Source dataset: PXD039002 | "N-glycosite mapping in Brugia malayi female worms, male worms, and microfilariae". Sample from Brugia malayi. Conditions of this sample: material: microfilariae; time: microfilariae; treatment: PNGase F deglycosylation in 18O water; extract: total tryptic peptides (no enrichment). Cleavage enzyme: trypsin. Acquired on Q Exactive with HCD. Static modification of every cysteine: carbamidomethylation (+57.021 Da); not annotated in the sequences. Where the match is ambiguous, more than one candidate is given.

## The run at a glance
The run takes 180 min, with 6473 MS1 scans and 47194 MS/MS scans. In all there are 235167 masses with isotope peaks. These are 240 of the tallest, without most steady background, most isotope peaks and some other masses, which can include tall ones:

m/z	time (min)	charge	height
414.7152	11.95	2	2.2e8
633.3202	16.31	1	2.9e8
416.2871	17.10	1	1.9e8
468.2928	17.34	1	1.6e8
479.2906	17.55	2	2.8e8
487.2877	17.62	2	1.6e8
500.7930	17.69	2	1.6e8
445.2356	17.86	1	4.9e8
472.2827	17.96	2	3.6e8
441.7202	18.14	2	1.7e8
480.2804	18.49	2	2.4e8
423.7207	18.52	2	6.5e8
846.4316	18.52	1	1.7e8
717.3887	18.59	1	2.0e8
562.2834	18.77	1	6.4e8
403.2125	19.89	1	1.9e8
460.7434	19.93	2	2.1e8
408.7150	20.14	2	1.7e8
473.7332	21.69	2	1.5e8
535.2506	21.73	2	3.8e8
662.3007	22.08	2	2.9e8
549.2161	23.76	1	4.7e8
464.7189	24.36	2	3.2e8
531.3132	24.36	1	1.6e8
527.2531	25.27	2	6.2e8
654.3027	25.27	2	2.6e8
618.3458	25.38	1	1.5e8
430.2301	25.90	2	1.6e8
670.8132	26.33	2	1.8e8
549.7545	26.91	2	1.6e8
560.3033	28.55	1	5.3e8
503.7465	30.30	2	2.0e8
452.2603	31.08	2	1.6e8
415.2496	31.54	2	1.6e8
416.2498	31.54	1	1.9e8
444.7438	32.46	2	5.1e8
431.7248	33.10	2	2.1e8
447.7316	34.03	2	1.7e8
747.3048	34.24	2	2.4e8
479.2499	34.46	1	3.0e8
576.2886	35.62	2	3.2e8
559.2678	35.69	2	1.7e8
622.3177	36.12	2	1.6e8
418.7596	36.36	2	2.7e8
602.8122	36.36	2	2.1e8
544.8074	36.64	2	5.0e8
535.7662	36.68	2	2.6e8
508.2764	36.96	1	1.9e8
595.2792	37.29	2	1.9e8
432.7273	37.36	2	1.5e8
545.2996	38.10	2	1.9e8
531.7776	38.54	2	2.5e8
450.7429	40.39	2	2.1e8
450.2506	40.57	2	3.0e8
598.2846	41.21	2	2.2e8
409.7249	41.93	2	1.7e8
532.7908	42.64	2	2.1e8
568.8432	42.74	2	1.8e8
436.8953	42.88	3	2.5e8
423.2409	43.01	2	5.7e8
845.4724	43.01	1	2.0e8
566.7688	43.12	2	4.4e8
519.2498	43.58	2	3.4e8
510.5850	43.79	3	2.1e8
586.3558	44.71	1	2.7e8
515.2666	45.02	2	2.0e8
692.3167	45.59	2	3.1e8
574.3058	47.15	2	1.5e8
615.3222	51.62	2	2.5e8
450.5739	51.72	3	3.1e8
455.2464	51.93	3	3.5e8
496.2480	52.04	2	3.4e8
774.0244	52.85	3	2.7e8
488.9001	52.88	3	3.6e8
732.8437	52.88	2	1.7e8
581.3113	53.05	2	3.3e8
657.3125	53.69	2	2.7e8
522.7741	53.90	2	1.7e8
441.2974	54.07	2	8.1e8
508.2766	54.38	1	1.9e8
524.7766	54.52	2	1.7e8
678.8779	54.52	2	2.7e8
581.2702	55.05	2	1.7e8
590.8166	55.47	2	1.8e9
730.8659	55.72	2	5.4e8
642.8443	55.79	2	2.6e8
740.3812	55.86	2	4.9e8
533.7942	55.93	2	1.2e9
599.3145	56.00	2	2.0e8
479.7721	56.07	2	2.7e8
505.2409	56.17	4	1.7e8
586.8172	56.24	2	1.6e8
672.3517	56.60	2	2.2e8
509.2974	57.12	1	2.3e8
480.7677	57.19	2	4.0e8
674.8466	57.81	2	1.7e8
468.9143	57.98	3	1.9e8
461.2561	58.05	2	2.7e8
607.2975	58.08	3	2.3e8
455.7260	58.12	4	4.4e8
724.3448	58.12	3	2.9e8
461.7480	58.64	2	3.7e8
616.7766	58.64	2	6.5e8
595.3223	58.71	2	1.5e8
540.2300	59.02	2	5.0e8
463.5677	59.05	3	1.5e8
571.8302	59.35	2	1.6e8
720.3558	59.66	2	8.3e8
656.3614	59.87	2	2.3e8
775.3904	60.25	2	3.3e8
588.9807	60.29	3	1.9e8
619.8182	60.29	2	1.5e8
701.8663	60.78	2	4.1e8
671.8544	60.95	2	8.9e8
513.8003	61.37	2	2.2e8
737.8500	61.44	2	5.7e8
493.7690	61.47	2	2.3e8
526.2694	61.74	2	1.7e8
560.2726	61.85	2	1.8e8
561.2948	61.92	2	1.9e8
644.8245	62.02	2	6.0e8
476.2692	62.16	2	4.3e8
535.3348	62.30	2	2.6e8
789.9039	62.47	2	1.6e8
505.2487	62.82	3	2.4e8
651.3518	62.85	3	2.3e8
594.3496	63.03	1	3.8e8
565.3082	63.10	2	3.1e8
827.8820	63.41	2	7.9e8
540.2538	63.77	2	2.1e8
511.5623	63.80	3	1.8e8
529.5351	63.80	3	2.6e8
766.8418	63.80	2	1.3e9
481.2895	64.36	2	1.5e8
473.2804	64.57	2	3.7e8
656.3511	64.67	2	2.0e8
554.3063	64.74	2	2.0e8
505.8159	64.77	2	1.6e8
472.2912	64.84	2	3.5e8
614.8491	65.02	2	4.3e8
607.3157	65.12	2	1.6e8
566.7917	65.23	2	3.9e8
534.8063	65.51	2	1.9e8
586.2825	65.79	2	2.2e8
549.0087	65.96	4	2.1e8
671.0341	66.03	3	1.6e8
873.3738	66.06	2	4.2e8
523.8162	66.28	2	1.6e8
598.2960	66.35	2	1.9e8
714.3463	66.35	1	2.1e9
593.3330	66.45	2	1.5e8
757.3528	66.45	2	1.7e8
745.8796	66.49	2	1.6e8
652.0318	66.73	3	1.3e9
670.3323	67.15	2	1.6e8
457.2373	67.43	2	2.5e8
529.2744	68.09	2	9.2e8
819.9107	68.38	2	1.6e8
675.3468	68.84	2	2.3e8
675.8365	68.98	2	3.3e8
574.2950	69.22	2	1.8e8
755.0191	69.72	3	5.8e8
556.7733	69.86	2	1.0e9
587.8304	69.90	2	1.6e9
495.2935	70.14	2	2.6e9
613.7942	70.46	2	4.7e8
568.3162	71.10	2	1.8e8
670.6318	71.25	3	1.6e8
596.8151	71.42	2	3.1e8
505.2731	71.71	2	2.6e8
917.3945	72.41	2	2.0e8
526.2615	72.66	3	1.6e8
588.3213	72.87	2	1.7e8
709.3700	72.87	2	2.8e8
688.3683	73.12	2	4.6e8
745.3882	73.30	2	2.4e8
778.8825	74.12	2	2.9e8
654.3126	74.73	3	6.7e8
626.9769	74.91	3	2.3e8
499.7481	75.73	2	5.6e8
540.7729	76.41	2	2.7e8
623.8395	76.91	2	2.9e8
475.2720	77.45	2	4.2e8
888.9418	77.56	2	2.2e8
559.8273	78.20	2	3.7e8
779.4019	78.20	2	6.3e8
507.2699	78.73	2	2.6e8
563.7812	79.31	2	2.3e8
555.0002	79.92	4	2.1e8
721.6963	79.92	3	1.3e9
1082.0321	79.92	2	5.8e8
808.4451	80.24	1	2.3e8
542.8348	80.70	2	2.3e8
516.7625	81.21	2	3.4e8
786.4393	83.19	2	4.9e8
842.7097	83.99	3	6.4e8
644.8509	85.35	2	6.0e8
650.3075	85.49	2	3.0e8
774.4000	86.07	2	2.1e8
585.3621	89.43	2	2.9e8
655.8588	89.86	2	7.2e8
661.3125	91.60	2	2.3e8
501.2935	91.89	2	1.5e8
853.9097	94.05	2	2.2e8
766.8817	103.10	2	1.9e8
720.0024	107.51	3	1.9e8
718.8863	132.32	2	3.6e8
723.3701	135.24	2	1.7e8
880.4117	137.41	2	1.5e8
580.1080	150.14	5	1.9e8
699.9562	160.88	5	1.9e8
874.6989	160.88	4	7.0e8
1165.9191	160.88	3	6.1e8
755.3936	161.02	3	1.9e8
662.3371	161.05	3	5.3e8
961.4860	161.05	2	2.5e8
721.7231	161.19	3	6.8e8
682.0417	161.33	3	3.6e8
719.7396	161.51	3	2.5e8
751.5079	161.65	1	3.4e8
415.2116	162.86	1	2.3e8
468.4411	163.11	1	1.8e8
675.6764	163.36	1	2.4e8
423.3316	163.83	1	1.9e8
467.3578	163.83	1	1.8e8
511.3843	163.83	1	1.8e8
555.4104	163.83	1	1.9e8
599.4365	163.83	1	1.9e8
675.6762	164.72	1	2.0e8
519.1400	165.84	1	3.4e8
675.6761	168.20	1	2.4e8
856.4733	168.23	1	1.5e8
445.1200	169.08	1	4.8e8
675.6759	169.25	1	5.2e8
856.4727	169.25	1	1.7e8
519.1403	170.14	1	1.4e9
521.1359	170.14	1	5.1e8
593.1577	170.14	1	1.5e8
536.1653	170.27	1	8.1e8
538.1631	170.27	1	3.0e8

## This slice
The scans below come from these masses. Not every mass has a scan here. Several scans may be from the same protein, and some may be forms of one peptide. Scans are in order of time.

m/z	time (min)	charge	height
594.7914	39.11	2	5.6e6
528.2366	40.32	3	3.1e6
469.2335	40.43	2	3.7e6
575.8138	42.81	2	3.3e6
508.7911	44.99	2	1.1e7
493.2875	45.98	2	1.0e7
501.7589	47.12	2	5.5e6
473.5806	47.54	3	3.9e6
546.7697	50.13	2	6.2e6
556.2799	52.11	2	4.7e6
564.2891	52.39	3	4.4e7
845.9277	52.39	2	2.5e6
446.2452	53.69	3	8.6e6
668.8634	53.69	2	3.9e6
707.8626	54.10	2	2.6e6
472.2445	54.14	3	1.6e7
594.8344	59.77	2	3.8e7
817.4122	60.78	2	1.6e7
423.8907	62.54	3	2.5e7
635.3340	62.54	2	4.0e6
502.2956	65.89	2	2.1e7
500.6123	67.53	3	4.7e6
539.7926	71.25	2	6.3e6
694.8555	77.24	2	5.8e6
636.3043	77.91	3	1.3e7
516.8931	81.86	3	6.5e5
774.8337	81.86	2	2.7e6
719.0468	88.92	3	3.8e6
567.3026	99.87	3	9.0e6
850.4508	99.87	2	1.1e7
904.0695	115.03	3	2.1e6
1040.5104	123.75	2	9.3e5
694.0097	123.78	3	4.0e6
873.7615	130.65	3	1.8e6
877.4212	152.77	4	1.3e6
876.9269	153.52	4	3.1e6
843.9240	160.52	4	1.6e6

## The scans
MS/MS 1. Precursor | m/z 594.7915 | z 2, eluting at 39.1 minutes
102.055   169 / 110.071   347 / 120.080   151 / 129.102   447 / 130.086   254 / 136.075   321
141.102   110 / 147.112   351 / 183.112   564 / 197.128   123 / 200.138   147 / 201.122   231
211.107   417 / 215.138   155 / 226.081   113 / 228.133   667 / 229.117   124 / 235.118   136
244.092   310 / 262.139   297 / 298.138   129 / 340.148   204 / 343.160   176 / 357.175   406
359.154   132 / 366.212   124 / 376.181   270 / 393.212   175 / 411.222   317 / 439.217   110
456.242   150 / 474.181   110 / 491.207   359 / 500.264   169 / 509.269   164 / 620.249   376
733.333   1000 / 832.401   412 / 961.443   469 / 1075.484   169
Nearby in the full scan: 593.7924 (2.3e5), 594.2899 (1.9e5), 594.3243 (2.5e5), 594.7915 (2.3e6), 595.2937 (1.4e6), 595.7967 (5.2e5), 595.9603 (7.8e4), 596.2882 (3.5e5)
Rank 1: LNEVLEDNDK, very high, 99%
Fragment ions: 102.06: imm(E), 129.10: y1-H2O+, 130.09: y1-NH3+, 147.11: y1+, 200.14: a2+, 201.12: internal-EV-CO, 211.11: b2-NH3+, 226.08: internal-NE-H2O, 228.13: b2+, 229.12: internal-EV, 244.09: internal-NE, 262.14: y2+, 340.15: b3-NH3+, 343.16: internal-NEV, 357.18: b3+, 359.15: y3-NH3+, 376.18: y3+, 439.22: b4-NH3+, 456.24: b4+, 474.18: y4-NH3+, 491.21: y4+, 620.25: y5+, 733.33: y6+, 832.40: y7+, 961.44: y8+, 1075.48: y9+

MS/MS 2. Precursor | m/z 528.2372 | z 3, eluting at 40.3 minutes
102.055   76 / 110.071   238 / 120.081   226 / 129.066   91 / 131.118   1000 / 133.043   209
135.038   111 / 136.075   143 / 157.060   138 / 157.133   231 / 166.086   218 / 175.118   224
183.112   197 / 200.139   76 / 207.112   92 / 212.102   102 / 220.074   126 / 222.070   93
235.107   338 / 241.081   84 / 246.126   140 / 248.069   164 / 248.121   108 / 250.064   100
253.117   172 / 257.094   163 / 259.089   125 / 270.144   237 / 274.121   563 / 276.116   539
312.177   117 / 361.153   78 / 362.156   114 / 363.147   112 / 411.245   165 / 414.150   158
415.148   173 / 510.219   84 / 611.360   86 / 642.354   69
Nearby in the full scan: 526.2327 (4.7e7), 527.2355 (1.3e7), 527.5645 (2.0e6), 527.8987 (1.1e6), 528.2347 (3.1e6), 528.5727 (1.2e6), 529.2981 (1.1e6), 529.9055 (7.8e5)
Rank 1: no reliable match

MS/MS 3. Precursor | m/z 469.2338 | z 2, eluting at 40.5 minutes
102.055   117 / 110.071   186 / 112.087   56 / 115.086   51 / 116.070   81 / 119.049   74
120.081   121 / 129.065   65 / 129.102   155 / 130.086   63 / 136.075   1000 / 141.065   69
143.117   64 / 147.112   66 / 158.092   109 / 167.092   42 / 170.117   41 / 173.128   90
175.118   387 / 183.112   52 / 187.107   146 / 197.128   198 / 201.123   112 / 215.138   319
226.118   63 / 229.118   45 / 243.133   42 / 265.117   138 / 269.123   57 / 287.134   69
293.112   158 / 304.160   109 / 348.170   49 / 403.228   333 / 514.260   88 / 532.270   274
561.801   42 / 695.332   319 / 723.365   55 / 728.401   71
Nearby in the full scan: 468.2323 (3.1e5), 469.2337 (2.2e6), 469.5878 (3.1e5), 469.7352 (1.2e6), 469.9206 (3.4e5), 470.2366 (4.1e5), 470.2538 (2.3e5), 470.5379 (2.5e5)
Rank 1: ELYEVER, very high, 99%
Fragment ions: 102.06: a1+, 112.09: imm(R-NH3), 136.08: imm(Y), 158.09: y1-NH3+, 175.12: y1+, 201.12: internal-EV-CO, 215.14: a2+, 229.12: internal-EV, 243.13: b2+, 265.12: internal-YE-CO, 287.13: y2-NH3+, 293.11: internal-YE, 304.16: y2+, 348.17: y5++, 403.23: y3+, 514.26: y4-H2O+, 532.27: y4+, 695.33: y5+

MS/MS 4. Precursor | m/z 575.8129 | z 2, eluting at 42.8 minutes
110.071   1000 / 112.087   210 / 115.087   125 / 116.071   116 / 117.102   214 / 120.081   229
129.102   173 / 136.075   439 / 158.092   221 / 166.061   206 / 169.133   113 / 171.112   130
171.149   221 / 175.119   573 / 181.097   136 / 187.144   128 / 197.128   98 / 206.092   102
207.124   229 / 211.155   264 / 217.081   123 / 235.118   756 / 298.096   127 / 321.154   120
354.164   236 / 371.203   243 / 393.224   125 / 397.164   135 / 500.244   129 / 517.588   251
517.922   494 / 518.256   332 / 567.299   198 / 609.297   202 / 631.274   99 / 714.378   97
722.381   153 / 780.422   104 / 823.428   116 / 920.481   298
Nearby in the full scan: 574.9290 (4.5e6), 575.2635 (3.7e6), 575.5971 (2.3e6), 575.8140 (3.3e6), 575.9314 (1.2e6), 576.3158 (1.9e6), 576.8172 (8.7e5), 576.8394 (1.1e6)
Rank 1: RVDELTVYR, very high, 99%
Fragment ions: 112.09: imm(R-NH3), 136.08: imm(Y), 158.09: y1-NH3+, 175.12: y1+, 321.15: y2-NH3+, 371.20: b3+, 500.24: b4+, 567.30: p-NH3++, 714.38: b6+, 780.42: y6+

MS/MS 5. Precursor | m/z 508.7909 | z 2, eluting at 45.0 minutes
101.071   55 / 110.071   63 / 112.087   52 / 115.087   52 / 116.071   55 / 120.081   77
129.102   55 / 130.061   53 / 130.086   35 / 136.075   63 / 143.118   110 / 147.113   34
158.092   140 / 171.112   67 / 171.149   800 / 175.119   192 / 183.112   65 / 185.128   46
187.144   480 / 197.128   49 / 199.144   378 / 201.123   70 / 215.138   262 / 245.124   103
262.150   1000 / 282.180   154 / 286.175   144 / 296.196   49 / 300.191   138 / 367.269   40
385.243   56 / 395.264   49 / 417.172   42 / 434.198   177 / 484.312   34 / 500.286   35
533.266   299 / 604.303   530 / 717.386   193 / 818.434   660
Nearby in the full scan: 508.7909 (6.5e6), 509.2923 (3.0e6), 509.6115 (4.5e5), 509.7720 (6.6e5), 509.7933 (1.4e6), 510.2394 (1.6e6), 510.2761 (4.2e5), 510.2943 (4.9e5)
Rank 1: VVTLAVGDSR, very high, 99%
Fragment ions: 112.09: imm(R-NH3), 143.12: internal-AV-CO, 158.09: y1-NH3+, 171.11: internal-AV, 171.15: a2+, 175.12: y1+, 183.11: internal-VT-H2O, 185.13: internal-LA, 187.14: internal-TL-CO, 197.13: internal-TL-H2O, 199.14: b2+, 201.12: internal-VT, 215.14: internal-TL, 245.12: y2-NH3+, 262.15: y2+, 282.18: b3-H2O+, 286.18: internal-TLA, 300.19: b3+, 385.24: internal-VTLA, 395.26: b4-H2O+, 417.17: y4-NH3+, 434.20: y4+, 484.31: b5+, 533.27: y5+, 604.30: y6+, 717.39: y7+, 818.43: y8+

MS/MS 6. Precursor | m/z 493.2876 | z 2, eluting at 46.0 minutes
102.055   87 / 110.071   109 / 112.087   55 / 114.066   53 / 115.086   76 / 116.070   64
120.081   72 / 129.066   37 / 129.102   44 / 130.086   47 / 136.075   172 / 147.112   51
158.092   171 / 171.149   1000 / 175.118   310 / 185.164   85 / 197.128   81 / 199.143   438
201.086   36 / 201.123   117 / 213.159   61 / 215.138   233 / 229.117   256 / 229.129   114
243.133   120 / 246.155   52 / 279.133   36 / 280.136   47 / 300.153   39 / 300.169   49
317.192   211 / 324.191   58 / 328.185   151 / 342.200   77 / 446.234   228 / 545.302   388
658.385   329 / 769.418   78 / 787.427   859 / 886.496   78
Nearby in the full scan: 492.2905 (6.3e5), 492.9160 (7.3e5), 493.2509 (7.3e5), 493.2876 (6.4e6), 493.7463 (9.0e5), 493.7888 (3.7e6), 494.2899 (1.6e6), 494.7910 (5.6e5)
Rank 1: VVEIVEAAR, very high, 99%
Fragment ions: 102.06: imm(E), 112.09: imm(R-NH3), 158.09: y1-NH3+, 171.15: a2+, 175.12: y1+, 185.16: internal-IV-CO, 199.14: b2+, 201.09: internal-EA, 201.12: internal-VE-CO, 213.16: internal-IV, 215.14: internal-EI-CO, 229.12: internal-VE, 229.13: y2-NH3+, 243.13: internal-EI, 246.16: y2+, 300.15: internal-VEA, 300.17: y3-NH3+, 317.19: y3+, 324.19: internal-VEI-H2O, 328.19: b3+, 342.20: internal-VEI, 446.23: y4+, 545.30: y5+, 658.39: y6+, 769.42: y7-H2O+, 787.43: y7+, 886.50: y8+

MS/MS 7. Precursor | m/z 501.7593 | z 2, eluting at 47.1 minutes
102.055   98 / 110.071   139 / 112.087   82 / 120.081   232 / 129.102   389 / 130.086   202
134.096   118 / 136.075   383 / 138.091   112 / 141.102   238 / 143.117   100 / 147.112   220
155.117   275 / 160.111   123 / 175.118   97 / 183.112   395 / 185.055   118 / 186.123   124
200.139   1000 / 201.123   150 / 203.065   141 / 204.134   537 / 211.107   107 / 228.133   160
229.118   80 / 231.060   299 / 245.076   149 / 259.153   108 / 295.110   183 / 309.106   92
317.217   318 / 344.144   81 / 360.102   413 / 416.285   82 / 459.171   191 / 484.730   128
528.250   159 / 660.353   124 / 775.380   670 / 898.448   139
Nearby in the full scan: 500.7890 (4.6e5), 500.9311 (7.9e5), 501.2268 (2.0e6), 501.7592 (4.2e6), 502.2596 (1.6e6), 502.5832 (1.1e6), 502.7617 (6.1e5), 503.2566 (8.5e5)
Rank 1: NLDDEVIGK, very high, 99%
Fragment ions: 102.06: imm(E), 129.10: y1-H2O+, 130.09: y1-NH3+, 147.11: y1+, 186.12: y2-H2O+, 200.14: a2+, 204.13: y2+, 211.11: b2-NH3+, 228.13: b2+, 317.22: y3+, 344.14: internal-LDD, 360.10: internal-DDE, 416.29: y4+, 459.17: internal-DDEV, 660.35: y6+, 775.38: y7+

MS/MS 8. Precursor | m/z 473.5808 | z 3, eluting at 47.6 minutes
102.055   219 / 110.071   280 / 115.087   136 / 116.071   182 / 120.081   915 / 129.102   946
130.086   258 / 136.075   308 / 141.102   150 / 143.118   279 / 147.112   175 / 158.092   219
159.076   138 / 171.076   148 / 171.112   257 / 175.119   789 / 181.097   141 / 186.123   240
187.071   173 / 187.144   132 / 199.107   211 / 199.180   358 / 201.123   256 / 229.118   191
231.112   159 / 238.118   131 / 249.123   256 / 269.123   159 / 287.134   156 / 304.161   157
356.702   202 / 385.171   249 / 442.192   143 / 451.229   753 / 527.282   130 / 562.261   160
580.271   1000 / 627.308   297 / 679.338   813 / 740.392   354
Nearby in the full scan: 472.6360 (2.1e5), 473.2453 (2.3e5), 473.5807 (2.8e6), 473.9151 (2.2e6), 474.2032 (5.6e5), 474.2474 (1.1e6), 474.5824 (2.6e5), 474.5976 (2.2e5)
Rank 1: GKPTGEGIVEFER, very high, 99%
Fragment ions: 102.06: imm(E), 120.08: imm(F), 143.12: internal-GI-CO, 158.09: y1-NH3+, 159.08: internal-TG, 171.11: internal-GI, 175.12: y1+, 181.10: internal-PT-H2O, 186.12: b2+, 187.07: internal-GE, 199.11: internal-PT, 201.12: internal-VE-CO, 229.12: internal-VE, 287.13: y2-NH3+, 304.16: y2+, 385.17: internal-PTGE, 442.19: internal-PTGEG, 451.23: y3+, 562.26: y4-H2O+, 580.27: y4+, 627.31: b7+, 679.34: y5+, 740.39: b8+

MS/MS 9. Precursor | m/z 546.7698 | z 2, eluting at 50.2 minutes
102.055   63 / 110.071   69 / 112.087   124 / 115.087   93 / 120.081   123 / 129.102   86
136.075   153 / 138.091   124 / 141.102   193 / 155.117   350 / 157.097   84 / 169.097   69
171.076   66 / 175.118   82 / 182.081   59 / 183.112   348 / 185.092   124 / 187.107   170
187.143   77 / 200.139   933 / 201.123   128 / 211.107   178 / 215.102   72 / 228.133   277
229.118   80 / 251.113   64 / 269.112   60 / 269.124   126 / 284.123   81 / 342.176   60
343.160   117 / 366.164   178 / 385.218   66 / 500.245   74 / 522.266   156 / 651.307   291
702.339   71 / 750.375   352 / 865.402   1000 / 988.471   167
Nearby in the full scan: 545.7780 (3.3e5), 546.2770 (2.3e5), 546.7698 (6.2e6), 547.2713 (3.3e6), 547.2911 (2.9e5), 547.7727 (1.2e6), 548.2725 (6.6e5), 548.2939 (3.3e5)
Rank 1: NLDVERPSY, very high, 99%
Fragment ions: 102.06: imm(E), 112.09: imm(R-NH3), 136.08: imm(Y), 157.10: internal-PS-CO, 182.08: y1+, 185.09: internal-PS, 187.11: internal-DV-CO, 200.14: a2+, 201.12: internal-LD-CO, 211.11: b2-NH3+, 215.10: internal-DV, 228.13: b2+, 229.12: internal-LD, 269.11: y2+, 343.16: b3+, 366.16: y3+, 385.22: internal-VER, 500.25: internal-DVER, 522.27: y4+, 651.31: y5+, 750.38: y6+, 865.40: y7+

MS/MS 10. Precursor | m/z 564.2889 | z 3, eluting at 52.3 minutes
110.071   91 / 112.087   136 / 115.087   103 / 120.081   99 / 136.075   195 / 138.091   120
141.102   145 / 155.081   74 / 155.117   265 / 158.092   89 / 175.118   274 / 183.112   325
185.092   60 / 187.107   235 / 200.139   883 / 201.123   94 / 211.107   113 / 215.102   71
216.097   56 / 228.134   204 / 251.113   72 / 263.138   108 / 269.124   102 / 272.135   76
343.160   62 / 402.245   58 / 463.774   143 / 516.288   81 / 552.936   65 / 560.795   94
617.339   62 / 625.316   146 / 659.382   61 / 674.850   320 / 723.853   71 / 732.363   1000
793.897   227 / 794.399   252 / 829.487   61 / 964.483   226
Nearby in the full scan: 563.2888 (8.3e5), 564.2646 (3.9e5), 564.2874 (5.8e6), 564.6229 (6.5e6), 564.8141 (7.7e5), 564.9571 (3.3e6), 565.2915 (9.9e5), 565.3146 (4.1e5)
Relative to scan 9, the neutral mass is about 598.32 Da heavier. The peaks in common include that scan's b2+ and b3+. Moved by the same mass: that scan's y3+ to 964.48 (y8+ here).
Rank 1: NLDVERPSYTNLNR, very high, 99%
Fragment ions: 112.09: imm(R-NH3), 136.08: imm(Y), 158.09: y1-NH3+, 175.12: y1+, 185.09: internal-PS, 187.11: internal-DV-CO, 200.14: a2+, 211.11: b2-NH3+, 215.10: internal-DV, 216.10: internal-TN, 228.13: b2+, 272.14: y2-NH3+, 343.16: b3+, 402.25: y3+, 516.29: y4+, 560.80: y9++, 617.34: y5+, 625.32: y10++, 674.85: y11++, 723.85: y12-NH3++, 732.36: y12++, 964.48: y8+

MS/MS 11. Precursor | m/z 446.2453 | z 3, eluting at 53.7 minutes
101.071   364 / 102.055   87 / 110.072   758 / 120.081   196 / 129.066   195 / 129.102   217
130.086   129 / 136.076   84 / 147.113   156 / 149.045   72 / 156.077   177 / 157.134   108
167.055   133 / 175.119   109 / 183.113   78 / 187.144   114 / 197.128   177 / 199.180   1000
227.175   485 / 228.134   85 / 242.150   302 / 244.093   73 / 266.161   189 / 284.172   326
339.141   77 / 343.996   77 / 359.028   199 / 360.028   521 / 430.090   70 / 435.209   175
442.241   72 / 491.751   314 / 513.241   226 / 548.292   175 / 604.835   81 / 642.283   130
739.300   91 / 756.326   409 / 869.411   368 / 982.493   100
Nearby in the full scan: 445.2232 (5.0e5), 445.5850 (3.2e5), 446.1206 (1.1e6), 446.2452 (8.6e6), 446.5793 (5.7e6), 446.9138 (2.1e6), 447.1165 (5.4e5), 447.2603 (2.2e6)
Rank 1: GALLILNEGGDHK, very high, 99%
Fragment ions: 101.07: a2+, 102.06: imm(E), 110.07: imm(H), 129.07: b2+, 129.10: y1-H2O+, 130.09: y1-NH3+, 147.11: y1+, 199.18: internal-LL-CO, 227.18: internal-LL, 228.13: internal-LN, 242.15: b3+, 244.09: internal-NE, 266.16: y2-H2O+, 284.17: y2+, 435.21: y8++, 491.75: y9++, 513.24: y5+, 548.29: y10++, 604.84: y11++, 642.28: y6+, 739.30: y7-NH3+, 756.33: y7+, 869.41: y8+, 982.49: y9+

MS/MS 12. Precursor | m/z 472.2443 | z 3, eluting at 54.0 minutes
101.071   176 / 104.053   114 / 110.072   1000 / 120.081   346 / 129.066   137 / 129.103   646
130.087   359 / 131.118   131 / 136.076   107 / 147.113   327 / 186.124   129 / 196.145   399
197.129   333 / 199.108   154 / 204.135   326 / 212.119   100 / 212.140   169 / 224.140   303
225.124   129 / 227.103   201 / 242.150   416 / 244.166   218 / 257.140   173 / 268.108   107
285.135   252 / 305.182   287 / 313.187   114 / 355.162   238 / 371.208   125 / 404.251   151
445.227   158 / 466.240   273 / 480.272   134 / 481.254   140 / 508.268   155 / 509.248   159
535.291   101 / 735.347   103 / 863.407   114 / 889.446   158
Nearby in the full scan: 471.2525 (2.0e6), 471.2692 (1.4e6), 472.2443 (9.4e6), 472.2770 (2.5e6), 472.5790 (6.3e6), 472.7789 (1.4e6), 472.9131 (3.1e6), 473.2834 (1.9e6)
Rank 1: QLFHPEQMVTGK, very high, 99%
Fragment ions: 101.07: a1+, 104.05: imm(M), 110.07: imm(H), 120.08: imm(F), 129.10: y1-H2O+, 130.09: y1-NH3+, 147.11: y1+, 186.12: y2-H2O+, 199.11: internal-PE-CO, 204.14: y2+, 224.14: b2-H2O+, 225.12: b2-NH3+, 227.10: internal-PE, 242.15: b2+, 257.14: internal-FH-CO, 285.14: internal-FH, 305.18: y3+, 355.16: internal-PEQ, 371.21: b3-H2O+, 404.25: y4+, 445.23: y8++, 466.24: p-H2O+++, 508.27: b4-H2O+, 509.25: b4-NH3+, 535.29: y5+, 735.35: b6-NH3+, 863.41: b7-NH3+, 889.45: y8+

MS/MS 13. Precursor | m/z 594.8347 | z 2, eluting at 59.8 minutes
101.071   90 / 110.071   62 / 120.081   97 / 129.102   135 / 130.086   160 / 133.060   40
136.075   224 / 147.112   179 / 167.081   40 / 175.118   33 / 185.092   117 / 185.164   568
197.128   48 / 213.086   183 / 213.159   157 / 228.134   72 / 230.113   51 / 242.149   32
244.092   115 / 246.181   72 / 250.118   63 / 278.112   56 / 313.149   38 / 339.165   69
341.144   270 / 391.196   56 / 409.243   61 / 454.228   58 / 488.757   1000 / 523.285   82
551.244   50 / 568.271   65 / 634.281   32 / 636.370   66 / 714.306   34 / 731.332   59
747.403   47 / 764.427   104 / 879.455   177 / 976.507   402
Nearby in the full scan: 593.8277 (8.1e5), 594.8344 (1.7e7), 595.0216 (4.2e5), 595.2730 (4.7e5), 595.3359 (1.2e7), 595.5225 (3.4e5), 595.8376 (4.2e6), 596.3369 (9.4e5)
Rank 1: LVPDQLNYVK, very high, 99%
Fragment ions: 101.07: imm(Q), 129.10: y1-H2O+, 130.09: y1-NH3+, 136.08: imm(Y), 147.11: y1+, 185.09: internal-PD-CO, 185.16: a2+, 197.13: internal-VP, 213.09: internal-PD, 213.16: b2+, 228.13: internal-LN, 242.15: internal-QL, 244.09: internal-DQ, 246.18: y2+, 250.12: internal-NY-CO, 278.11: internal-NY, 341.14: internal-PDQ, 391.20: internal-LNY, 409.24: y3+, 454.23: internal-PDQL, 488.76: y8++, 523.29: y4+, 568.27: internal-PDQLN, 636.37: y5+, 731.33: internal-PDQLNY, 747.40: y6-NH3+, 764.43: y6+, 879.46: y7+, 976.51: y8+

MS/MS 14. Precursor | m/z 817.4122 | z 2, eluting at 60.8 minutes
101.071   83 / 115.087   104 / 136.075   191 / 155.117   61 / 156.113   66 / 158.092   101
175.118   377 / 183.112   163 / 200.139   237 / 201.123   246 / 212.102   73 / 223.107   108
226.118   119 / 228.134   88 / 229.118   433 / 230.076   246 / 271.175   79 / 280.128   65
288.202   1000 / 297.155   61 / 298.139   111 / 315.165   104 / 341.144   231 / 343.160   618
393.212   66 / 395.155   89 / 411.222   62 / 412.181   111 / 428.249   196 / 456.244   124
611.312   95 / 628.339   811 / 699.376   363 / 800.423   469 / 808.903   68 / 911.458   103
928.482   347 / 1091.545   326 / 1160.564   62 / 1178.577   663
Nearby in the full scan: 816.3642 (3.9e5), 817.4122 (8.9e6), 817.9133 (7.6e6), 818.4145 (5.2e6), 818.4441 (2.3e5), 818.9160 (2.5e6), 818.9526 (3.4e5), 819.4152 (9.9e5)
Rank 1: IDNISYQTAPQDLR, very high, 99%
Fragment ions: 101.07: imm(Q), 136.08: imm(Y), 158.09: y1-NH3+, 175.12: y1+, 200.14: internal-NI-CO, 201.12: a2+, 226.12: internal-PQ, 228.13: internal-NI, 229.12: b2+, 230.08: internal-DN, 271.18: y2-NH3+, 288.20: y2+, 297.16: internal-APQ, 315.17: a3+, 341.14: internal-PQD, 343.16: b3+, 412.18: internal-APQD, 428.25: a4+, 456.24: b4+, 611.31: y5-NH3+, 628.34: y5+, 699.38: y6+, 800.42: y7+, 808.90: p-NH3++, 911.46: y8-NH3+, 928.48: y8+, 1091.55: y9+, 1160.56: y10-H2O+, 1178.58: y10+

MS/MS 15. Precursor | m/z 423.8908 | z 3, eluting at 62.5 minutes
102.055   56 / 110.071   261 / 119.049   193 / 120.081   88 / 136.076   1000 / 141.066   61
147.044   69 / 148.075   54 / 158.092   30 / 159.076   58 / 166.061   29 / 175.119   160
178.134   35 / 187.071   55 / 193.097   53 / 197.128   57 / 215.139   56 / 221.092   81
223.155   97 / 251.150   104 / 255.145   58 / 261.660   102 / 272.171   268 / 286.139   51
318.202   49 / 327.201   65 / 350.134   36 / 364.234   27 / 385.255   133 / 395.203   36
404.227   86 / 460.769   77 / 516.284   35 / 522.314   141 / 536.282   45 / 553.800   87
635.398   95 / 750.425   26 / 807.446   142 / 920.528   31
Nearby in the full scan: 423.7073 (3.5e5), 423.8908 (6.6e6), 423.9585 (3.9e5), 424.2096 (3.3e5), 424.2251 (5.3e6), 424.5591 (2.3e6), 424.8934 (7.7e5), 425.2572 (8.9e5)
Rank 1: YGEIGDIHIPR, very high, 99%
Fragment ions: 102.06: imm(E), 110.07: imm(H), 136.08: imm(Y), 158.09: y1-NH3+, 159.08: internal-GE-CO, 175.12: y1+, 187.07: internal-GE, 193.10: a2+, 221.09: b2+, 223.16: internal-IH-CO, 251.15: internal-IH, 255.15: y2-NH3+, 261.66: y4++, 272.17: y2+, 286.14: internal-IGD, 318.20: y5++, 350.13: b3+, 364.23: internal-IHI, 385.26: y3+, 404.23: y7++, 460.77: y8++, 516.28: y9-H2O++, 522.31: y4+, 553.80: y10++, 635.40: y5+, 750.43: y6+, 807.45: y7+, 920.53: y8+

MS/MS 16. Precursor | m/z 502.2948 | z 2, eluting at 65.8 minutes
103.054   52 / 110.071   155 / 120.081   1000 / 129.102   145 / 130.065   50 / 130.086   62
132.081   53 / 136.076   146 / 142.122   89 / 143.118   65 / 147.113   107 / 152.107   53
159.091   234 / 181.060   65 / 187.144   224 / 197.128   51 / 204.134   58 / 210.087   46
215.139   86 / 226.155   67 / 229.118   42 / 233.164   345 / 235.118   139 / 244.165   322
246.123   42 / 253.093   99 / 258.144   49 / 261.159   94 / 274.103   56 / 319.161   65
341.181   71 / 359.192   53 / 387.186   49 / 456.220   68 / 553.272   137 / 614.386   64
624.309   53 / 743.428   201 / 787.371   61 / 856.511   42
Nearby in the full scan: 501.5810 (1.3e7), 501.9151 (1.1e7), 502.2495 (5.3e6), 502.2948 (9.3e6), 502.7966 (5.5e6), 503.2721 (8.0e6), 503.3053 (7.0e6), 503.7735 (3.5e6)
Rank 1: FLESGIIPK, very high, 99%
Fragment ions: 120.08: imm(F), 129.10: y1-H2O+, 130.09: y1-NH3+, 147.11: y1+, 226.16: y2-H2O+, 233.16: a2+, 244.17: y2+, 258.14: internal-SGI, 261.16: b2+, 274.10: internal-ESG, 387.19: internal-LESG, 614.39: y6+, 743.43: y7+, 856.51: y8+

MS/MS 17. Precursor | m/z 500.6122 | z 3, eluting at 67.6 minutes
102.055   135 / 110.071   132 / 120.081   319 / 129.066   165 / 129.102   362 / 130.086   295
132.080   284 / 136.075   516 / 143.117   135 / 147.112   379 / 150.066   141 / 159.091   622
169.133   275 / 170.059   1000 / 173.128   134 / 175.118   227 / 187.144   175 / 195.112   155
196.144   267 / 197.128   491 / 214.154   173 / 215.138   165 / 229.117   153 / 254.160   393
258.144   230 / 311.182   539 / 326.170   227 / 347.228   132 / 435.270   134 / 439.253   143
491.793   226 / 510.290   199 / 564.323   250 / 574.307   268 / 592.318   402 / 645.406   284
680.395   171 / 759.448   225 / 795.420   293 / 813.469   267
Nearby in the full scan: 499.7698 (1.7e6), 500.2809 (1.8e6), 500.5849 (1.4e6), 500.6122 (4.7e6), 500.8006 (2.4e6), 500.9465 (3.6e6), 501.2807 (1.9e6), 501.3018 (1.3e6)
Rank 1: RPGPPSIDGLYSLK, very high, 99%
Fragment ions: 129.10: y1-H2O+, 130.09: y1-NH3+, 136.08: imm(Y), 147.11: y1+, 254.16: b2+, 311.18: b3+, 347.23: y3+, 510.29: y4+, 564.32: a6+, 574.31: b6-H2O+, 592.32: b6+, 680.40: y6+, 795.42: y7+

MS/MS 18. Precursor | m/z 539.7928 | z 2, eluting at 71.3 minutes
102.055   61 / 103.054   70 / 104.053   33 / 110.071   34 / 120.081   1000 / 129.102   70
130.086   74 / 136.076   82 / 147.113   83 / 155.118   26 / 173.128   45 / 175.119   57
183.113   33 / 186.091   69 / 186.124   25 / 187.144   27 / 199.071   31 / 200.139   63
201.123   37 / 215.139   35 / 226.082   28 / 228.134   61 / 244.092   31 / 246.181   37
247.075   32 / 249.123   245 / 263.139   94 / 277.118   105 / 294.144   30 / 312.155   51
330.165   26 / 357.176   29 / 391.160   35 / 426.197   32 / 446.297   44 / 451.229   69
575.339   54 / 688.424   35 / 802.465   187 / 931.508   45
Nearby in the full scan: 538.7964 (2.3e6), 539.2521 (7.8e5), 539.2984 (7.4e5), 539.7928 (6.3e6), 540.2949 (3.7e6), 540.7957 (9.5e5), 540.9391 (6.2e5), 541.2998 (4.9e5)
Rank 1: FENLESLVK, very high, 99%
Fragment ions: 102.06: imm(E), 120.08: imm(F), 129.10: y1-H2O+, 130.09: y1-NH3+, 147.11: y1+, 173.13: internal-SL-CO, 183.11: internal-SL-H2O, 200.14: internal-NL-CO, 201.12: internal-SL, 215.14: y4-NH3++, 226.08: internal-EN-H2O, 228.13: internal-NL, 244.09: internal-EN, 246.18: y2+, 249.12: a2+, 277.12: b2+, 312.16: internal-LES-H2O, 330.17: internal-LES, 357.18: internal-ENL, 391.16: b3+, 446.30: y4+, 575.34: y5+, 688.42: y6+, 802.47: y7+, 931.51: y8+

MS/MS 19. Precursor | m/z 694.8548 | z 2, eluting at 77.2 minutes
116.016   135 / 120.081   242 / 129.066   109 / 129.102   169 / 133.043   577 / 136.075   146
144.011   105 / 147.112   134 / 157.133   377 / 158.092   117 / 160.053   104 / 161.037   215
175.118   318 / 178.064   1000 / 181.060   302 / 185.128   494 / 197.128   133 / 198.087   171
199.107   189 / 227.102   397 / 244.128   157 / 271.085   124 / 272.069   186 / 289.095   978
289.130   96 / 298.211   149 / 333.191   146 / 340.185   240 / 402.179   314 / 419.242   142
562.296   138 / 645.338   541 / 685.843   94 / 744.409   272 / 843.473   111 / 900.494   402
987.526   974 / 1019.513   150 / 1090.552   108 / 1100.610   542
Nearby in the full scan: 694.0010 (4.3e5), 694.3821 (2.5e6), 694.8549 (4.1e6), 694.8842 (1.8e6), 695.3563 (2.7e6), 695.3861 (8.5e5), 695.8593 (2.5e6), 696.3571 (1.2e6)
Rank 1: CQISGVVPELMR, very high, 99%
Fragment ions: 133.04: a1+, 158.09: y1-NH3+, 175.12: y1+, 197.13: internal-VP, 199.11: internal-PE-CO, 227.10: internal-PE, 244.13: internal-SGV, 271.09: b2-H2O+, 272.07: b2-NH3+, 289.10: b2+, 289.13: y2-NH3+, 340.19: internal-PEL, 402.18: b3+, 419.24: y3+, 645.34: y5+, 685.84: p-H2O++, 744.41: y6+, 843.47: y7+, 900.49: y8+, 987.53: y9+, 1100.61: y10+
Probable second peptide in the scan: LALANTEITQWK/2 at m/z 694.38, with 147.11: y1+, 185.13: b2+, 298.21: b3+, 333.19: y2+, 562.30: y4+, 1019.51: y8+, 1090.55: y9+

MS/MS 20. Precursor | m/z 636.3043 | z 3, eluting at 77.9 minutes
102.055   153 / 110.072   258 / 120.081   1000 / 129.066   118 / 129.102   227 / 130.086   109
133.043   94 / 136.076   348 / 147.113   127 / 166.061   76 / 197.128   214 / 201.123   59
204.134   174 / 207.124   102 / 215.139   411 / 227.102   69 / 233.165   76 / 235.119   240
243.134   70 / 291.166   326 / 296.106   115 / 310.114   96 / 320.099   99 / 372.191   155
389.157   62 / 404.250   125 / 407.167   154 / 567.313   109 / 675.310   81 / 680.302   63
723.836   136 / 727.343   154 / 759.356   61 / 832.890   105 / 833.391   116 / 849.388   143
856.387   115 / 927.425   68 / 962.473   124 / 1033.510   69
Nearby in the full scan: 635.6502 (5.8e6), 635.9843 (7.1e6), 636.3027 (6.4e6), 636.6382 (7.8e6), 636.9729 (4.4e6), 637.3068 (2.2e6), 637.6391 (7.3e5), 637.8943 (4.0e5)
Rank 1: ELFAPHGDIAECYLSGK, very high, 99%
Fragment ions: 102.06: a1+, 110.07: imm(H), 120.08: imm(F), 129.10: y1-H2O+, 130.09: y1-NH3+, 133.04: imm(C(cam)), 136.08: imm(Y), 147.11: y1+, 201.12: internal-LS, 204.13: y2+, 207.12: internal-PH-CO, 215.14: a2+, 235.12: internal-PH, 243.13: b2+, 291.17: y3+, 310.11: internal-HGD, 372.19: b3-H2O+, 404.25: y4+, 407.17: internal-PHGD, 567.31: y5+, 675.31: y12++, 723.84: y13++, 727.34: y6+, 759.36: y14++, 832.89: y15++, 833.39: y15++ iso1, 849.39: b8-H2O+, 856.39: y7+, 927.43: y8+, 962.47: b9-H2O+, 1033.51: b10-H2O+

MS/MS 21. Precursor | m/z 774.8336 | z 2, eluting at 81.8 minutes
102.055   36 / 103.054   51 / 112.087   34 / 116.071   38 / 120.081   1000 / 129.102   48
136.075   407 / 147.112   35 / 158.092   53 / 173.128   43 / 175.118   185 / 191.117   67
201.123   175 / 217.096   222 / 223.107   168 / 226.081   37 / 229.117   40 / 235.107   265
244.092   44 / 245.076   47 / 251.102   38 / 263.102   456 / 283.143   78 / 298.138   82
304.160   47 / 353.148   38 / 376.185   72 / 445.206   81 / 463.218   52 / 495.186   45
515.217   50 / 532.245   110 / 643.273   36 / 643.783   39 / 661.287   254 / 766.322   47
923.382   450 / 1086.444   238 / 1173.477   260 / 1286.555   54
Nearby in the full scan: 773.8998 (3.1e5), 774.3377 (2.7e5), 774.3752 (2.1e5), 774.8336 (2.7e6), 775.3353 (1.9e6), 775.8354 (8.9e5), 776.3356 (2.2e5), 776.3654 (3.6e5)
Rank 1: FDLSYFDENNER, very high, 99%
Fragment ions: 102.06: imm(E), 112.09: imm(R-NH3), 120.08: imm(F), 136.08: imm(Y), 158.09: y1-NH3+, 173.13: internal-LS-CO, 175.12: y1+, 201.12: internal-LS, 223.11: internal-SY-CO, 226.08: internal-EN-H2O, 229.12: internal-DL, 235.11: a2+, 244.09: internal-EN, 245.08: internal-DE, 251.10: internal-SY, 263.10: b2+, 304.16: y2+, 376.19: b3+, 445.21: b4-H2O+, 463.22: b4+, 515.22: y4-NH3+, 532.25: y4+, 643.27: y5-H2O+, 643.78: y10++, 661.29: y5+, 766.32: p-NH3++, 923.38: y7+, 1086.44: y8+, 1173.48: y9+, 1286.56: y10+

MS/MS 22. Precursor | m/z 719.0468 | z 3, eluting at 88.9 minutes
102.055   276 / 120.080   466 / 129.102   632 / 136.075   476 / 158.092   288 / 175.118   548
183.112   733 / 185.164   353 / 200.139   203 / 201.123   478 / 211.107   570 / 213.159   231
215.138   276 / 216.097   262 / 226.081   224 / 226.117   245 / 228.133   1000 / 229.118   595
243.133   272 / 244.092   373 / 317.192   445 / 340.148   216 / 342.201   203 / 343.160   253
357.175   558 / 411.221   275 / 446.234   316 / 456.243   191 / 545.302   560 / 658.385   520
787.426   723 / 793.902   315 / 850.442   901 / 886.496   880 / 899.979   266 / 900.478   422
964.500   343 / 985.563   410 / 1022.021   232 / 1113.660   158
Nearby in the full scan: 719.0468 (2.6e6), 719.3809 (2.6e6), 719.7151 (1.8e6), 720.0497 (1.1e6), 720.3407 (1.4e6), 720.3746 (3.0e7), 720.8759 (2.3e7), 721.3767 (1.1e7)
Compared with scan 1, this peptide measures about 966.55 Da heavier. The peaks in common include scan 1's b2+, b3+ and b4+. Shifted by that mass: scan 1's y1+ to 1113.66 (y10+ here).
Rank 1: LNEVLEDNDKVVEIVEAAR, very high, 99%
Fragment ions: 102.06: imm(E), 158.09: y1-NH3+, 175.12: y1+, 185.16: internal-VL-CO, 200.14: a2+, 201.12: internal-EV-CO, 211.11: b2-NH3+, 213.16: internal-VL, 215.14: internal-LE-CO, 216.10: internal-NE-CO, 226.08: internal-NE-H2O, 228.13: b2+, 229.12: internal-EV, 243.13: internal-LE, 244.09: internal-NE, 317.19: y3+, 340.15: b3-NH3+, 342.20: internal-EVL, 343.16: internal-NEV, 357.18: b3+, 446.23: y4+, 456.24: b4+, 545.30: y5+, 658.39: y6+, 787.43: y7+, 793.90: y14++, 850.44: y15++, 886.50: y8+, 899.98: y16++, 900.48: y16++ iso1, 964.50: y17++, 985.56: y9+, 1113.66: y10+

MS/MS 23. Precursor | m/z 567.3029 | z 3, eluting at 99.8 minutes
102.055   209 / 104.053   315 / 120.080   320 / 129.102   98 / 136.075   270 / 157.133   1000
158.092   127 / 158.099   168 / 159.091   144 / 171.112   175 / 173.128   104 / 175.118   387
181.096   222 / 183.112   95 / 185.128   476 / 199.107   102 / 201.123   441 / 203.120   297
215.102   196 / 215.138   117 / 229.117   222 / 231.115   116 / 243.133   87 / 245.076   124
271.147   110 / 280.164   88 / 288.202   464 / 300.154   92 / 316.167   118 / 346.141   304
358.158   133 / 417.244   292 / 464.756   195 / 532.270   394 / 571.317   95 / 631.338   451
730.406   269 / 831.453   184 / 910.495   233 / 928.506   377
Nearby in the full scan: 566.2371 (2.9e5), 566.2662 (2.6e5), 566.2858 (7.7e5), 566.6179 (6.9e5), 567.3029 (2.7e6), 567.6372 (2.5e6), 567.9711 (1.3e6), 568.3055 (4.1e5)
Rank 1: AIMVDLEPTVVDEIR, very high, 99%
Fragment ions: 102.06: imm(E), 104.05: imm(M), 157.13: a2+, 158.09: y1-NH3+, 171.11: internal-PT-CO, 173.13: internal-TV-CO, 175.12: y1+, 181.10: internal-PT-H2O, 183.11: internal-TV-H2O, 185.13: b2+, 199.11: internal-PT, 201.12: internal-TV, 203.12: internal-MV-CO, 215.10: internal-VD, 215.14: internal-LE-CO, 229.12: internal-DL, 231.12: internal-MV, 243.13: internal-LE, 245.08: internal-DE, 288.20: y2+, 316.17: b3+, 346.14: internal-MVD, 358.16: internal-DLE, 417.24: y3+, 464.76: y8++, 532.27: y4+, 631.34: y5+, 730.41: y6+, 831.45: y7+, 910.50: y8-H2O+, 928.51: y8+

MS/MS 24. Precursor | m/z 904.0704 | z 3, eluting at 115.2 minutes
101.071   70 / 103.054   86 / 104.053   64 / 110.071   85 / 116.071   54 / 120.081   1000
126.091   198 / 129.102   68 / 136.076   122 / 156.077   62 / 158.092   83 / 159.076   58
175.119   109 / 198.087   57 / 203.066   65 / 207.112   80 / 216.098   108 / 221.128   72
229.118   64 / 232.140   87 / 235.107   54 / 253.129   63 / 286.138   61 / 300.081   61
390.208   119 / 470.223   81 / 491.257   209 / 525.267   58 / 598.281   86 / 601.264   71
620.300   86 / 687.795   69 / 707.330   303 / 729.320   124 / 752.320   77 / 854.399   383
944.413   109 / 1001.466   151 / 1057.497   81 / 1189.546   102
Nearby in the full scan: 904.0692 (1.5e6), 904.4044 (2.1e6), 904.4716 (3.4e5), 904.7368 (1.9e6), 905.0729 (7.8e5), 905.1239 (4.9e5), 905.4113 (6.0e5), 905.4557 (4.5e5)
Rank 1: (+42.01)-MPSDKQSQIDDSFSTFFSETGTGR, moderate, 80%
Fragment ions: 101.07: imm(Q), 104.05: imm(M), 120.08: imm(F), 158.09: y1-NH3+, 159.08: internal-TG, 175.12: y1+, 198.09: internal-QS-H2O, 203.07: internal-SD, 207.11: internal-SF-CO, 216.10: internal-QS, 229.12: internal-ID, 232.14: y2+, 235.11: internal-SF, 390.21: y4+, 491.26: y5+, 601.26: b5+, 620.30: y6+, 687.80: b12++, 707.33: y7+, 729.32: b6+, 752.32: b13-H2O++, 854.40: y8+, 944.41: b8+, 1001.47: y9+, 1057.50: b9+, 1189.55: y11+

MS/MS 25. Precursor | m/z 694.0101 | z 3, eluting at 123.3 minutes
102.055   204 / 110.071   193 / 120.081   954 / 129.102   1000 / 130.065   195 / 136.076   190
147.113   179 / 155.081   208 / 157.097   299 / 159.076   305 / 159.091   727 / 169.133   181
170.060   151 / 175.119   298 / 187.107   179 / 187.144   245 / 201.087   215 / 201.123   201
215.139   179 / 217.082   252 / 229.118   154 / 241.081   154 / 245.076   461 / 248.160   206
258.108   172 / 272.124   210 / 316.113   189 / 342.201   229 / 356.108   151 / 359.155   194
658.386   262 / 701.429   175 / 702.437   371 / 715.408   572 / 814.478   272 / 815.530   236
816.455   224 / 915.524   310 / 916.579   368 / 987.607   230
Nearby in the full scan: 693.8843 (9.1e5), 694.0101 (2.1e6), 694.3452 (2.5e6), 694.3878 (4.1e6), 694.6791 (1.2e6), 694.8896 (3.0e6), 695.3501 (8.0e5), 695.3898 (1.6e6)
Rank 1: EEDVANFFWQVGPVTSVR, low, 60%
Fragment ions: 102.06: a1+, 120.08: imm(F), 159.09: imm(W), 175.12: y1+, 241.08: b2-H2O+, 356.11: b3-H2O+, 658.39: y6+, 715.41: y7+, 814.48: y8+
Probable second peptide in the scan: TGEAIVDAALSALR/2 at m/z 693.88, with 159.08: b2+, 359.16: b4+, 701.43: y7+, 816.46: y8+, 915.52: y9+

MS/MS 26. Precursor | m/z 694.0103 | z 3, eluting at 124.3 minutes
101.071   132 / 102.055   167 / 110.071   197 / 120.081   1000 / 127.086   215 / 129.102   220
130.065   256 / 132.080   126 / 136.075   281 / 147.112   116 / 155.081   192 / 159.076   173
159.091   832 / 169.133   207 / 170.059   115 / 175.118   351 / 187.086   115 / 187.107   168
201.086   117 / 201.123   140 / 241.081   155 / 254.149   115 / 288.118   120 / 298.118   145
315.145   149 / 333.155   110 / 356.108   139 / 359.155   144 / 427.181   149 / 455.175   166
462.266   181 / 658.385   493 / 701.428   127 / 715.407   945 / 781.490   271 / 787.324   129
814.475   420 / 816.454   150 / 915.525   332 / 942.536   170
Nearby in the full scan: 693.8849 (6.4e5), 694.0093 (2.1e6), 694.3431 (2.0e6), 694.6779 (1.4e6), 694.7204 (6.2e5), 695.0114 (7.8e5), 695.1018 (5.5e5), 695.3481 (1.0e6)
Rank 1: EEDVANFFWQVGPVTSVR, high, 90%
Fragment ions: 101.07: imm(Q), 102.06: a1+, 120.08: imm(F), 127.09: internal-GP-CO, 155.08: internal-GP, 159.09: imm(W), 175.12: y1+, 187.11: internal-SV, 201.12: internal-VT, 241.08: b2-H2O+, 254.15: internal-VGP, 315.15: internal-WQ, 333.16: internal-ANF, 356.11: b3-H2O+, 455.18: b4-H2O+, 462.27: y4+, 658.39: y6+, 715.41: y7+, 787.32: b7-H2O+, 814.48: y8+, 942.54: y9+
Probable second peptide in the scan: TGEAIVDAALSALR/2 at m/z 693.88, with 159.08: b2+, 288.12: b3+, 359.16: b4+, 701.43: y7+, 816.45: y8+, 915.53: y9+

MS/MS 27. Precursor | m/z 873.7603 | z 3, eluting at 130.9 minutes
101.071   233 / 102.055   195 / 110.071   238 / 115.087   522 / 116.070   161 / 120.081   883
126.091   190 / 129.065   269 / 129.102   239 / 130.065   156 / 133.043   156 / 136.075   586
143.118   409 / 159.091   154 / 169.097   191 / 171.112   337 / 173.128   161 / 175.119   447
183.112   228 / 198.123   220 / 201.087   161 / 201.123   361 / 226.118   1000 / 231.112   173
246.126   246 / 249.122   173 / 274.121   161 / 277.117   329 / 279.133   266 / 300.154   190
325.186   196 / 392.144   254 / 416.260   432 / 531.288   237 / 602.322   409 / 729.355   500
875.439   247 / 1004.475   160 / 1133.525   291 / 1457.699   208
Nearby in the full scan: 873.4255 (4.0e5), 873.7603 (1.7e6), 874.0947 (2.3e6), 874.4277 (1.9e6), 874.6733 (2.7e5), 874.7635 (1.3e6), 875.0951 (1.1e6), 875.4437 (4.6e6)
Rank 1: VAEFEDIGTSIPQVEECIADLQR, high, 90%
Fragment ions: 101.07: imm(Q), 102.06: imm(E), 120.08: imm(F), 133.04: imm(C(cam)), 143.12: a2+, 171.11: b2+, 175.12: y1+, 300.15: b3+, 325.19: internal-PQV, 392.14: internal-FED, 416.26: y3+, 531.29: y4+, 602.32: y5+, 729.36: y12++, 875.44: y7+, 1004.48: y8+, 1133.53: y9+, 1457.70: y12+

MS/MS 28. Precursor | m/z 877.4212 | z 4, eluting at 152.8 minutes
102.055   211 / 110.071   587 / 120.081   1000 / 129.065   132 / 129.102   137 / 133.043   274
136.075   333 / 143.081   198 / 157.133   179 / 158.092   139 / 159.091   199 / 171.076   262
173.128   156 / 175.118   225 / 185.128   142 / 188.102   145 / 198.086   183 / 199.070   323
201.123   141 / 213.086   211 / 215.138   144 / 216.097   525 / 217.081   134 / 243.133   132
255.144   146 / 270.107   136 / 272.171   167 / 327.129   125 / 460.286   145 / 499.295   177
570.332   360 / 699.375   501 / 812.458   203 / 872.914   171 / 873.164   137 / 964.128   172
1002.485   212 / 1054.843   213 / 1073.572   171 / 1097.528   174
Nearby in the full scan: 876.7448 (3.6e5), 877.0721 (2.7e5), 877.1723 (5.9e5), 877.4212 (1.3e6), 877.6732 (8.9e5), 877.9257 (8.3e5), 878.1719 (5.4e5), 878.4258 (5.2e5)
Rank 1: NTESALENCN(+0.98)SLSEGHLHPDLLNFLEANLPR as its M+1 isotope, low, 45% / NTESALEN(+0.98)CNSLSEGHLHPDLLNFLEANLPR as its M+1 isotope, low, 40%
Fragment ions, assuming the first: 102.06: imm(E), 110.07: imm(H), 120.08: imm(F), 133.04: imm(C(cam)), 157.13: internal-AL-CO, 158.09: y1-NH3+, 173.13: internal-SL-CO, 175.12: y1+, 185.13: internal-AL, 188.10: a2+, 198.09: b2-H2O+, 199.07: b2-NH3+, 201.12: internal-SL, 213.09: internal-PD, 215.14: internal-LE-CO, 216.10: b2+, 217.08: internal-ES, 243.13: internal-LE, 255.14: y2-NH3+, 272.17: y2+, 327.13: b3-H2O+, 499.30: y4+, 570.33: y5+, 699.38: y6+, 812.46: y7+, 872.91: p-NH3++++, 873.16: p-NH3++++ iso1, 964.13: y25+++, 1073.57: y9+, 1097.53: y29+++

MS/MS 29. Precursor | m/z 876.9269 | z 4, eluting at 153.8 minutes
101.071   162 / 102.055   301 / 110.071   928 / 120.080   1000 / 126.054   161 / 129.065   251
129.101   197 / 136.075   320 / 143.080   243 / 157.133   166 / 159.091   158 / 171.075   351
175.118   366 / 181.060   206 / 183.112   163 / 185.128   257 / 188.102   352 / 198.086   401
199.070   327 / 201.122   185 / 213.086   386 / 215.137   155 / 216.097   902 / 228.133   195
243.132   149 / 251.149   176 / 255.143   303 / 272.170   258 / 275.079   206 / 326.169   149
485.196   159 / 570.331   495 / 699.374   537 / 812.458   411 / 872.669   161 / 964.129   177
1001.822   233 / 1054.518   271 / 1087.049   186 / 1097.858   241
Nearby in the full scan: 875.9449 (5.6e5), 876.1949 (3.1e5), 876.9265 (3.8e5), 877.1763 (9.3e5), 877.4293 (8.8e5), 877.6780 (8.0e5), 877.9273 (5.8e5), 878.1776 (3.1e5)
Rank 1: NTESALENCNSLSEGHLHPDLLNFLEANLPR, low, 60%
Fragment ions: 102.06: imm(E), 110.07: imm(H), 120.08: imm(F), 157.13: internal-AL-CO, 175.12: y1+, 183.11: internal-SL-H2O, 185.13: internal-AL, 188.10: a2+, 198.09: b2-H2O+, 199.07: b2-NH3+, 201.12: internal-SL, 213.09: internal-PD, 215.14: internal-LE-CO, 216.10: b2+, 228.13: internal-LN, 243.13: internal-LE, 251.15: internal-HL, 255.14: y2-NH3+, 272.17: y2+, 275.08: internal-NC, 326.17: internal-PDL, 485.20: b5-H2O+, 570.33: y5+, 699.37: y6+, 812.46: y7+, 872.67: p-NH3++++

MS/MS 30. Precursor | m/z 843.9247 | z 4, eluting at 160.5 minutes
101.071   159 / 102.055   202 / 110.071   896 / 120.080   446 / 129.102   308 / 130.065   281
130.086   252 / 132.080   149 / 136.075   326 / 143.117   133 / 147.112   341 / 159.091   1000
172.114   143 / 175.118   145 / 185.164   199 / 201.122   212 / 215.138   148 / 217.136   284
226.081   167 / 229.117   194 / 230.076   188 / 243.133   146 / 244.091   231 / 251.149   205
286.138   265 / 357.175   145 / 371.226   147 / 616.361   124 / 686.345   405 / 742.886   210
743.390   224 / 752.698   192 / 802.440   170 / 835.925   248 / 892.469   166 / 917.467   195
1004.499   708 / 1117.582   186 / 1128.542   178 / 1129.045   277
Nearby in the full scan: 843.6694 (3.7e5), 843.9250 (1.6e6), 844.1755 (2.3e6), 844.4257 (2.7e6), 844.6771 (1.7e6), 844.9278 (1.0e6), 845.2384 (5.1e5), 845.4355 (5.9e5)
Rank 1: LDGLIHLDHLEDIWLNDNEISDWNELIK, high, 90%
Fragment ions: 102.06: imm(E), 110.07: imm(H), 129.10: y1-H2O+, 130.09: y1-NH3+, 147.11: y1+, 159.09: imm(W), 201.12: a2+, 215.14: internal-LE-CO, 226.08: internal-NE-H2O, 229.12: b2+, 230.08: internal-ND, 243.13: internal-LE, 244.09: internal-NE, 251.15: internal-IH, 286.14: b3+, 357.18: internal-NEI, 616.36: y5+, 686.35: b12++, 742.89: b13++, 743.39: b13++ iso1, 752.70: b19+++, 802.44: y6+, 835.93: b14++, 892.47: b15++, 917.47: y7+, 1004.50: y8+, 1117.58: y9+, 1128.54: b19++, 1129.05: b19++ iso1

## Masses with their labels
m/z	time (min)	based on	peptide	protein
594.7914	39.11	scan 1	LNEVLEDNDK	Bma-nol-56
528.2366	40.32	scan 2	no label	-
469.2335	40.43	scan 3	ELYEVER	Bm3567, isoform e (A0A1I9G6L9)
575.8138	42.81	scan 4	RVDELTVYR	Bma-nol-56
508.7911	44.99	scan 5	VVTLAVGDSR	Bma-nol-56
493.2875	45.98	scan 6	VVEIVEAAR	Bma-nol-56
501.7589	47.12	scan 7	NLDDEVIGK	a variant or close relative of Bma-nol-56
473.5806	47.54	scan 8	GKPTGEGIVEFER	Bm3567, isoform e (A0A1I9G6L9)
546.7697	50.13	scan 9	NLDVERPSY	Tubulin alpha chain (A0A4E9EU60)
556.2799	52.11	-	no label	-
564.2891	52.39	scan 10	NLDVERPSYTNLNR	Tubulin alpha chain (A0A4E9EU60)
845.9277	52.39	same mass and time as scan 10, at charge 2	NLDVERPSYTNLNR	Tubulin alpha chain (A0A4E9EU60)
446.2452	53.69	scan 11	GALLILNEGGDHK	Bma-nol-56
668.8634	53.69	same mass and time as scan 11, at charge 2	GALLILNEGGDHK	Bma-nol-56
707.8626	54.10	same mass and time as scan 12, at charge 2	QLFHPEQMVTGK	Tubulin alpha chain (A0A4E9EU60)
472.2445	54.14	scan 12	QLFHPEQMVTGK	Tubulin alpha chain (A0A4E9EU60)
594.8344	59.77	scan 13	LVPDQLNYVK	Bma-nol-56
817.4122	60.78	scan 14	IDNISYQTAPQDLR	bma-rsp-4
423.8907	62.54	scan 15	YGEIGDIHIPR	bma-rsp-4
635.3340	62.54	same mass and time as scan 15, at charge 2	YGEIGDIHIPR	bma-rsp-4
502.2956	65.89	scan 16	FLESGIIPK	Bma-nol-56
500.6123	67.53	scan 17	RPGPPSIDGLYSLK	bma-rsp-4
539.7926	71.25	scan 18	FENLESLVK	bma-sds-22
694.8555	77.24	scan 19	CQISGVVPELMR	Bma-nol-56
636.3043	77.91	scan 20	ELFAPHGDIAECYLSGK	Bm3567, isoform e (A0A1I9G6L9)
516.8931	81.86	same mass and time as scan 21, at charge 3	FDLSYFDENNER	bma-tars-1
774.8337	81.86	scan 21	FDLSYFDENNER	bma-tars-1
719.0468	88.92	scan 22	LNEVLEDNDKVVEIVEAAR	Bma-nol-56
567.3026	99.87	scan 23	AIMVDLEPTVVDEIR	Tubulin alpha chain (A0A4E9EU60)
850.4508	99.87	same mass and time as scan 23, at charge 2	AIMVDLEPTVVDEIR	Tubulin alpha chain (A0A4E9EU60)
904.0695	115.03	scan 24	(+42.01)-MPSDKQSQIDDSFSTFFSETGTGR (uncertain)	Tubulin alpha chain (A0A4E9EU60), if the peptide is right
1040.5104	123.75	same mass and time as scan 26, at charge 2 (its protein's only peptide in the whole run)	EEDVANFFWQVGPVTSVR	bm-rbp-1 (rests on one peptide)
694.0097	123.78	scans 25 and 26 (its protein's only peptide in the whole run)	EEDVANFFWQVGPVTSVR	bm-rbp-1 (rests on one peptide)
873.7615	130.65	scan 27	VAEFEDIGTSIPQVEECIADLQR	Bma-nol-56
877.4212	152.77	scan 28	NTESALENCN(+0.98)SLSEGHLHPDLLNFLEANLPR as its M+1 isotope (uncertain)	Bma-nol-56
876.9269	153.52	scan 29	NTESALENCNSLSEGHLHPDLLNFLEANLPR (uncertain)	Bma-nol-56, if the peptide is right
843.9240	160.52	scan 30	LDGLIHLDHLEDIWLNDNEISDWNELIK	bma-sds-22

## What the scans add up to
- Scans 1, 4, 5, 6, 7, 11, 13, 16, 19, 22, 27 and 28: 12 peptides of Nucleolar protein 56 (Bma-nol-56, A0A4E9FEM3) or of its close relatives. Scan 29 may belong here too.
- Scans 3, 8 and 20: 3 peptides of Bm3567, isoform e (Bm3567, A0A1I9G6L9). These scans cover residues 146-162, 238-250 and 326-332 of its 581 residues.
- Scans 9, 10, 12 and 23: 4 peptides of Tubulin alpha chain (Bm2748, A0A4E9EU60). These scans cover residues 64-78, 84-95 and 215-228 of its 448 residues. Scan 24 may belong here too.
- Scans 14, 15 and 17: 3 peptides of BMA-RSP-4 (bma-rsp-4, A0A0H5RZN0). These scans cover residues 4-31 and 37-47 of its 204 residues.
- Scans 18 and 30: 2 peptides of Bm5690 (bma-sds-22, A0A0H5S6G0). These scans cover residues 189-197 and 255-282 of its 327 residues.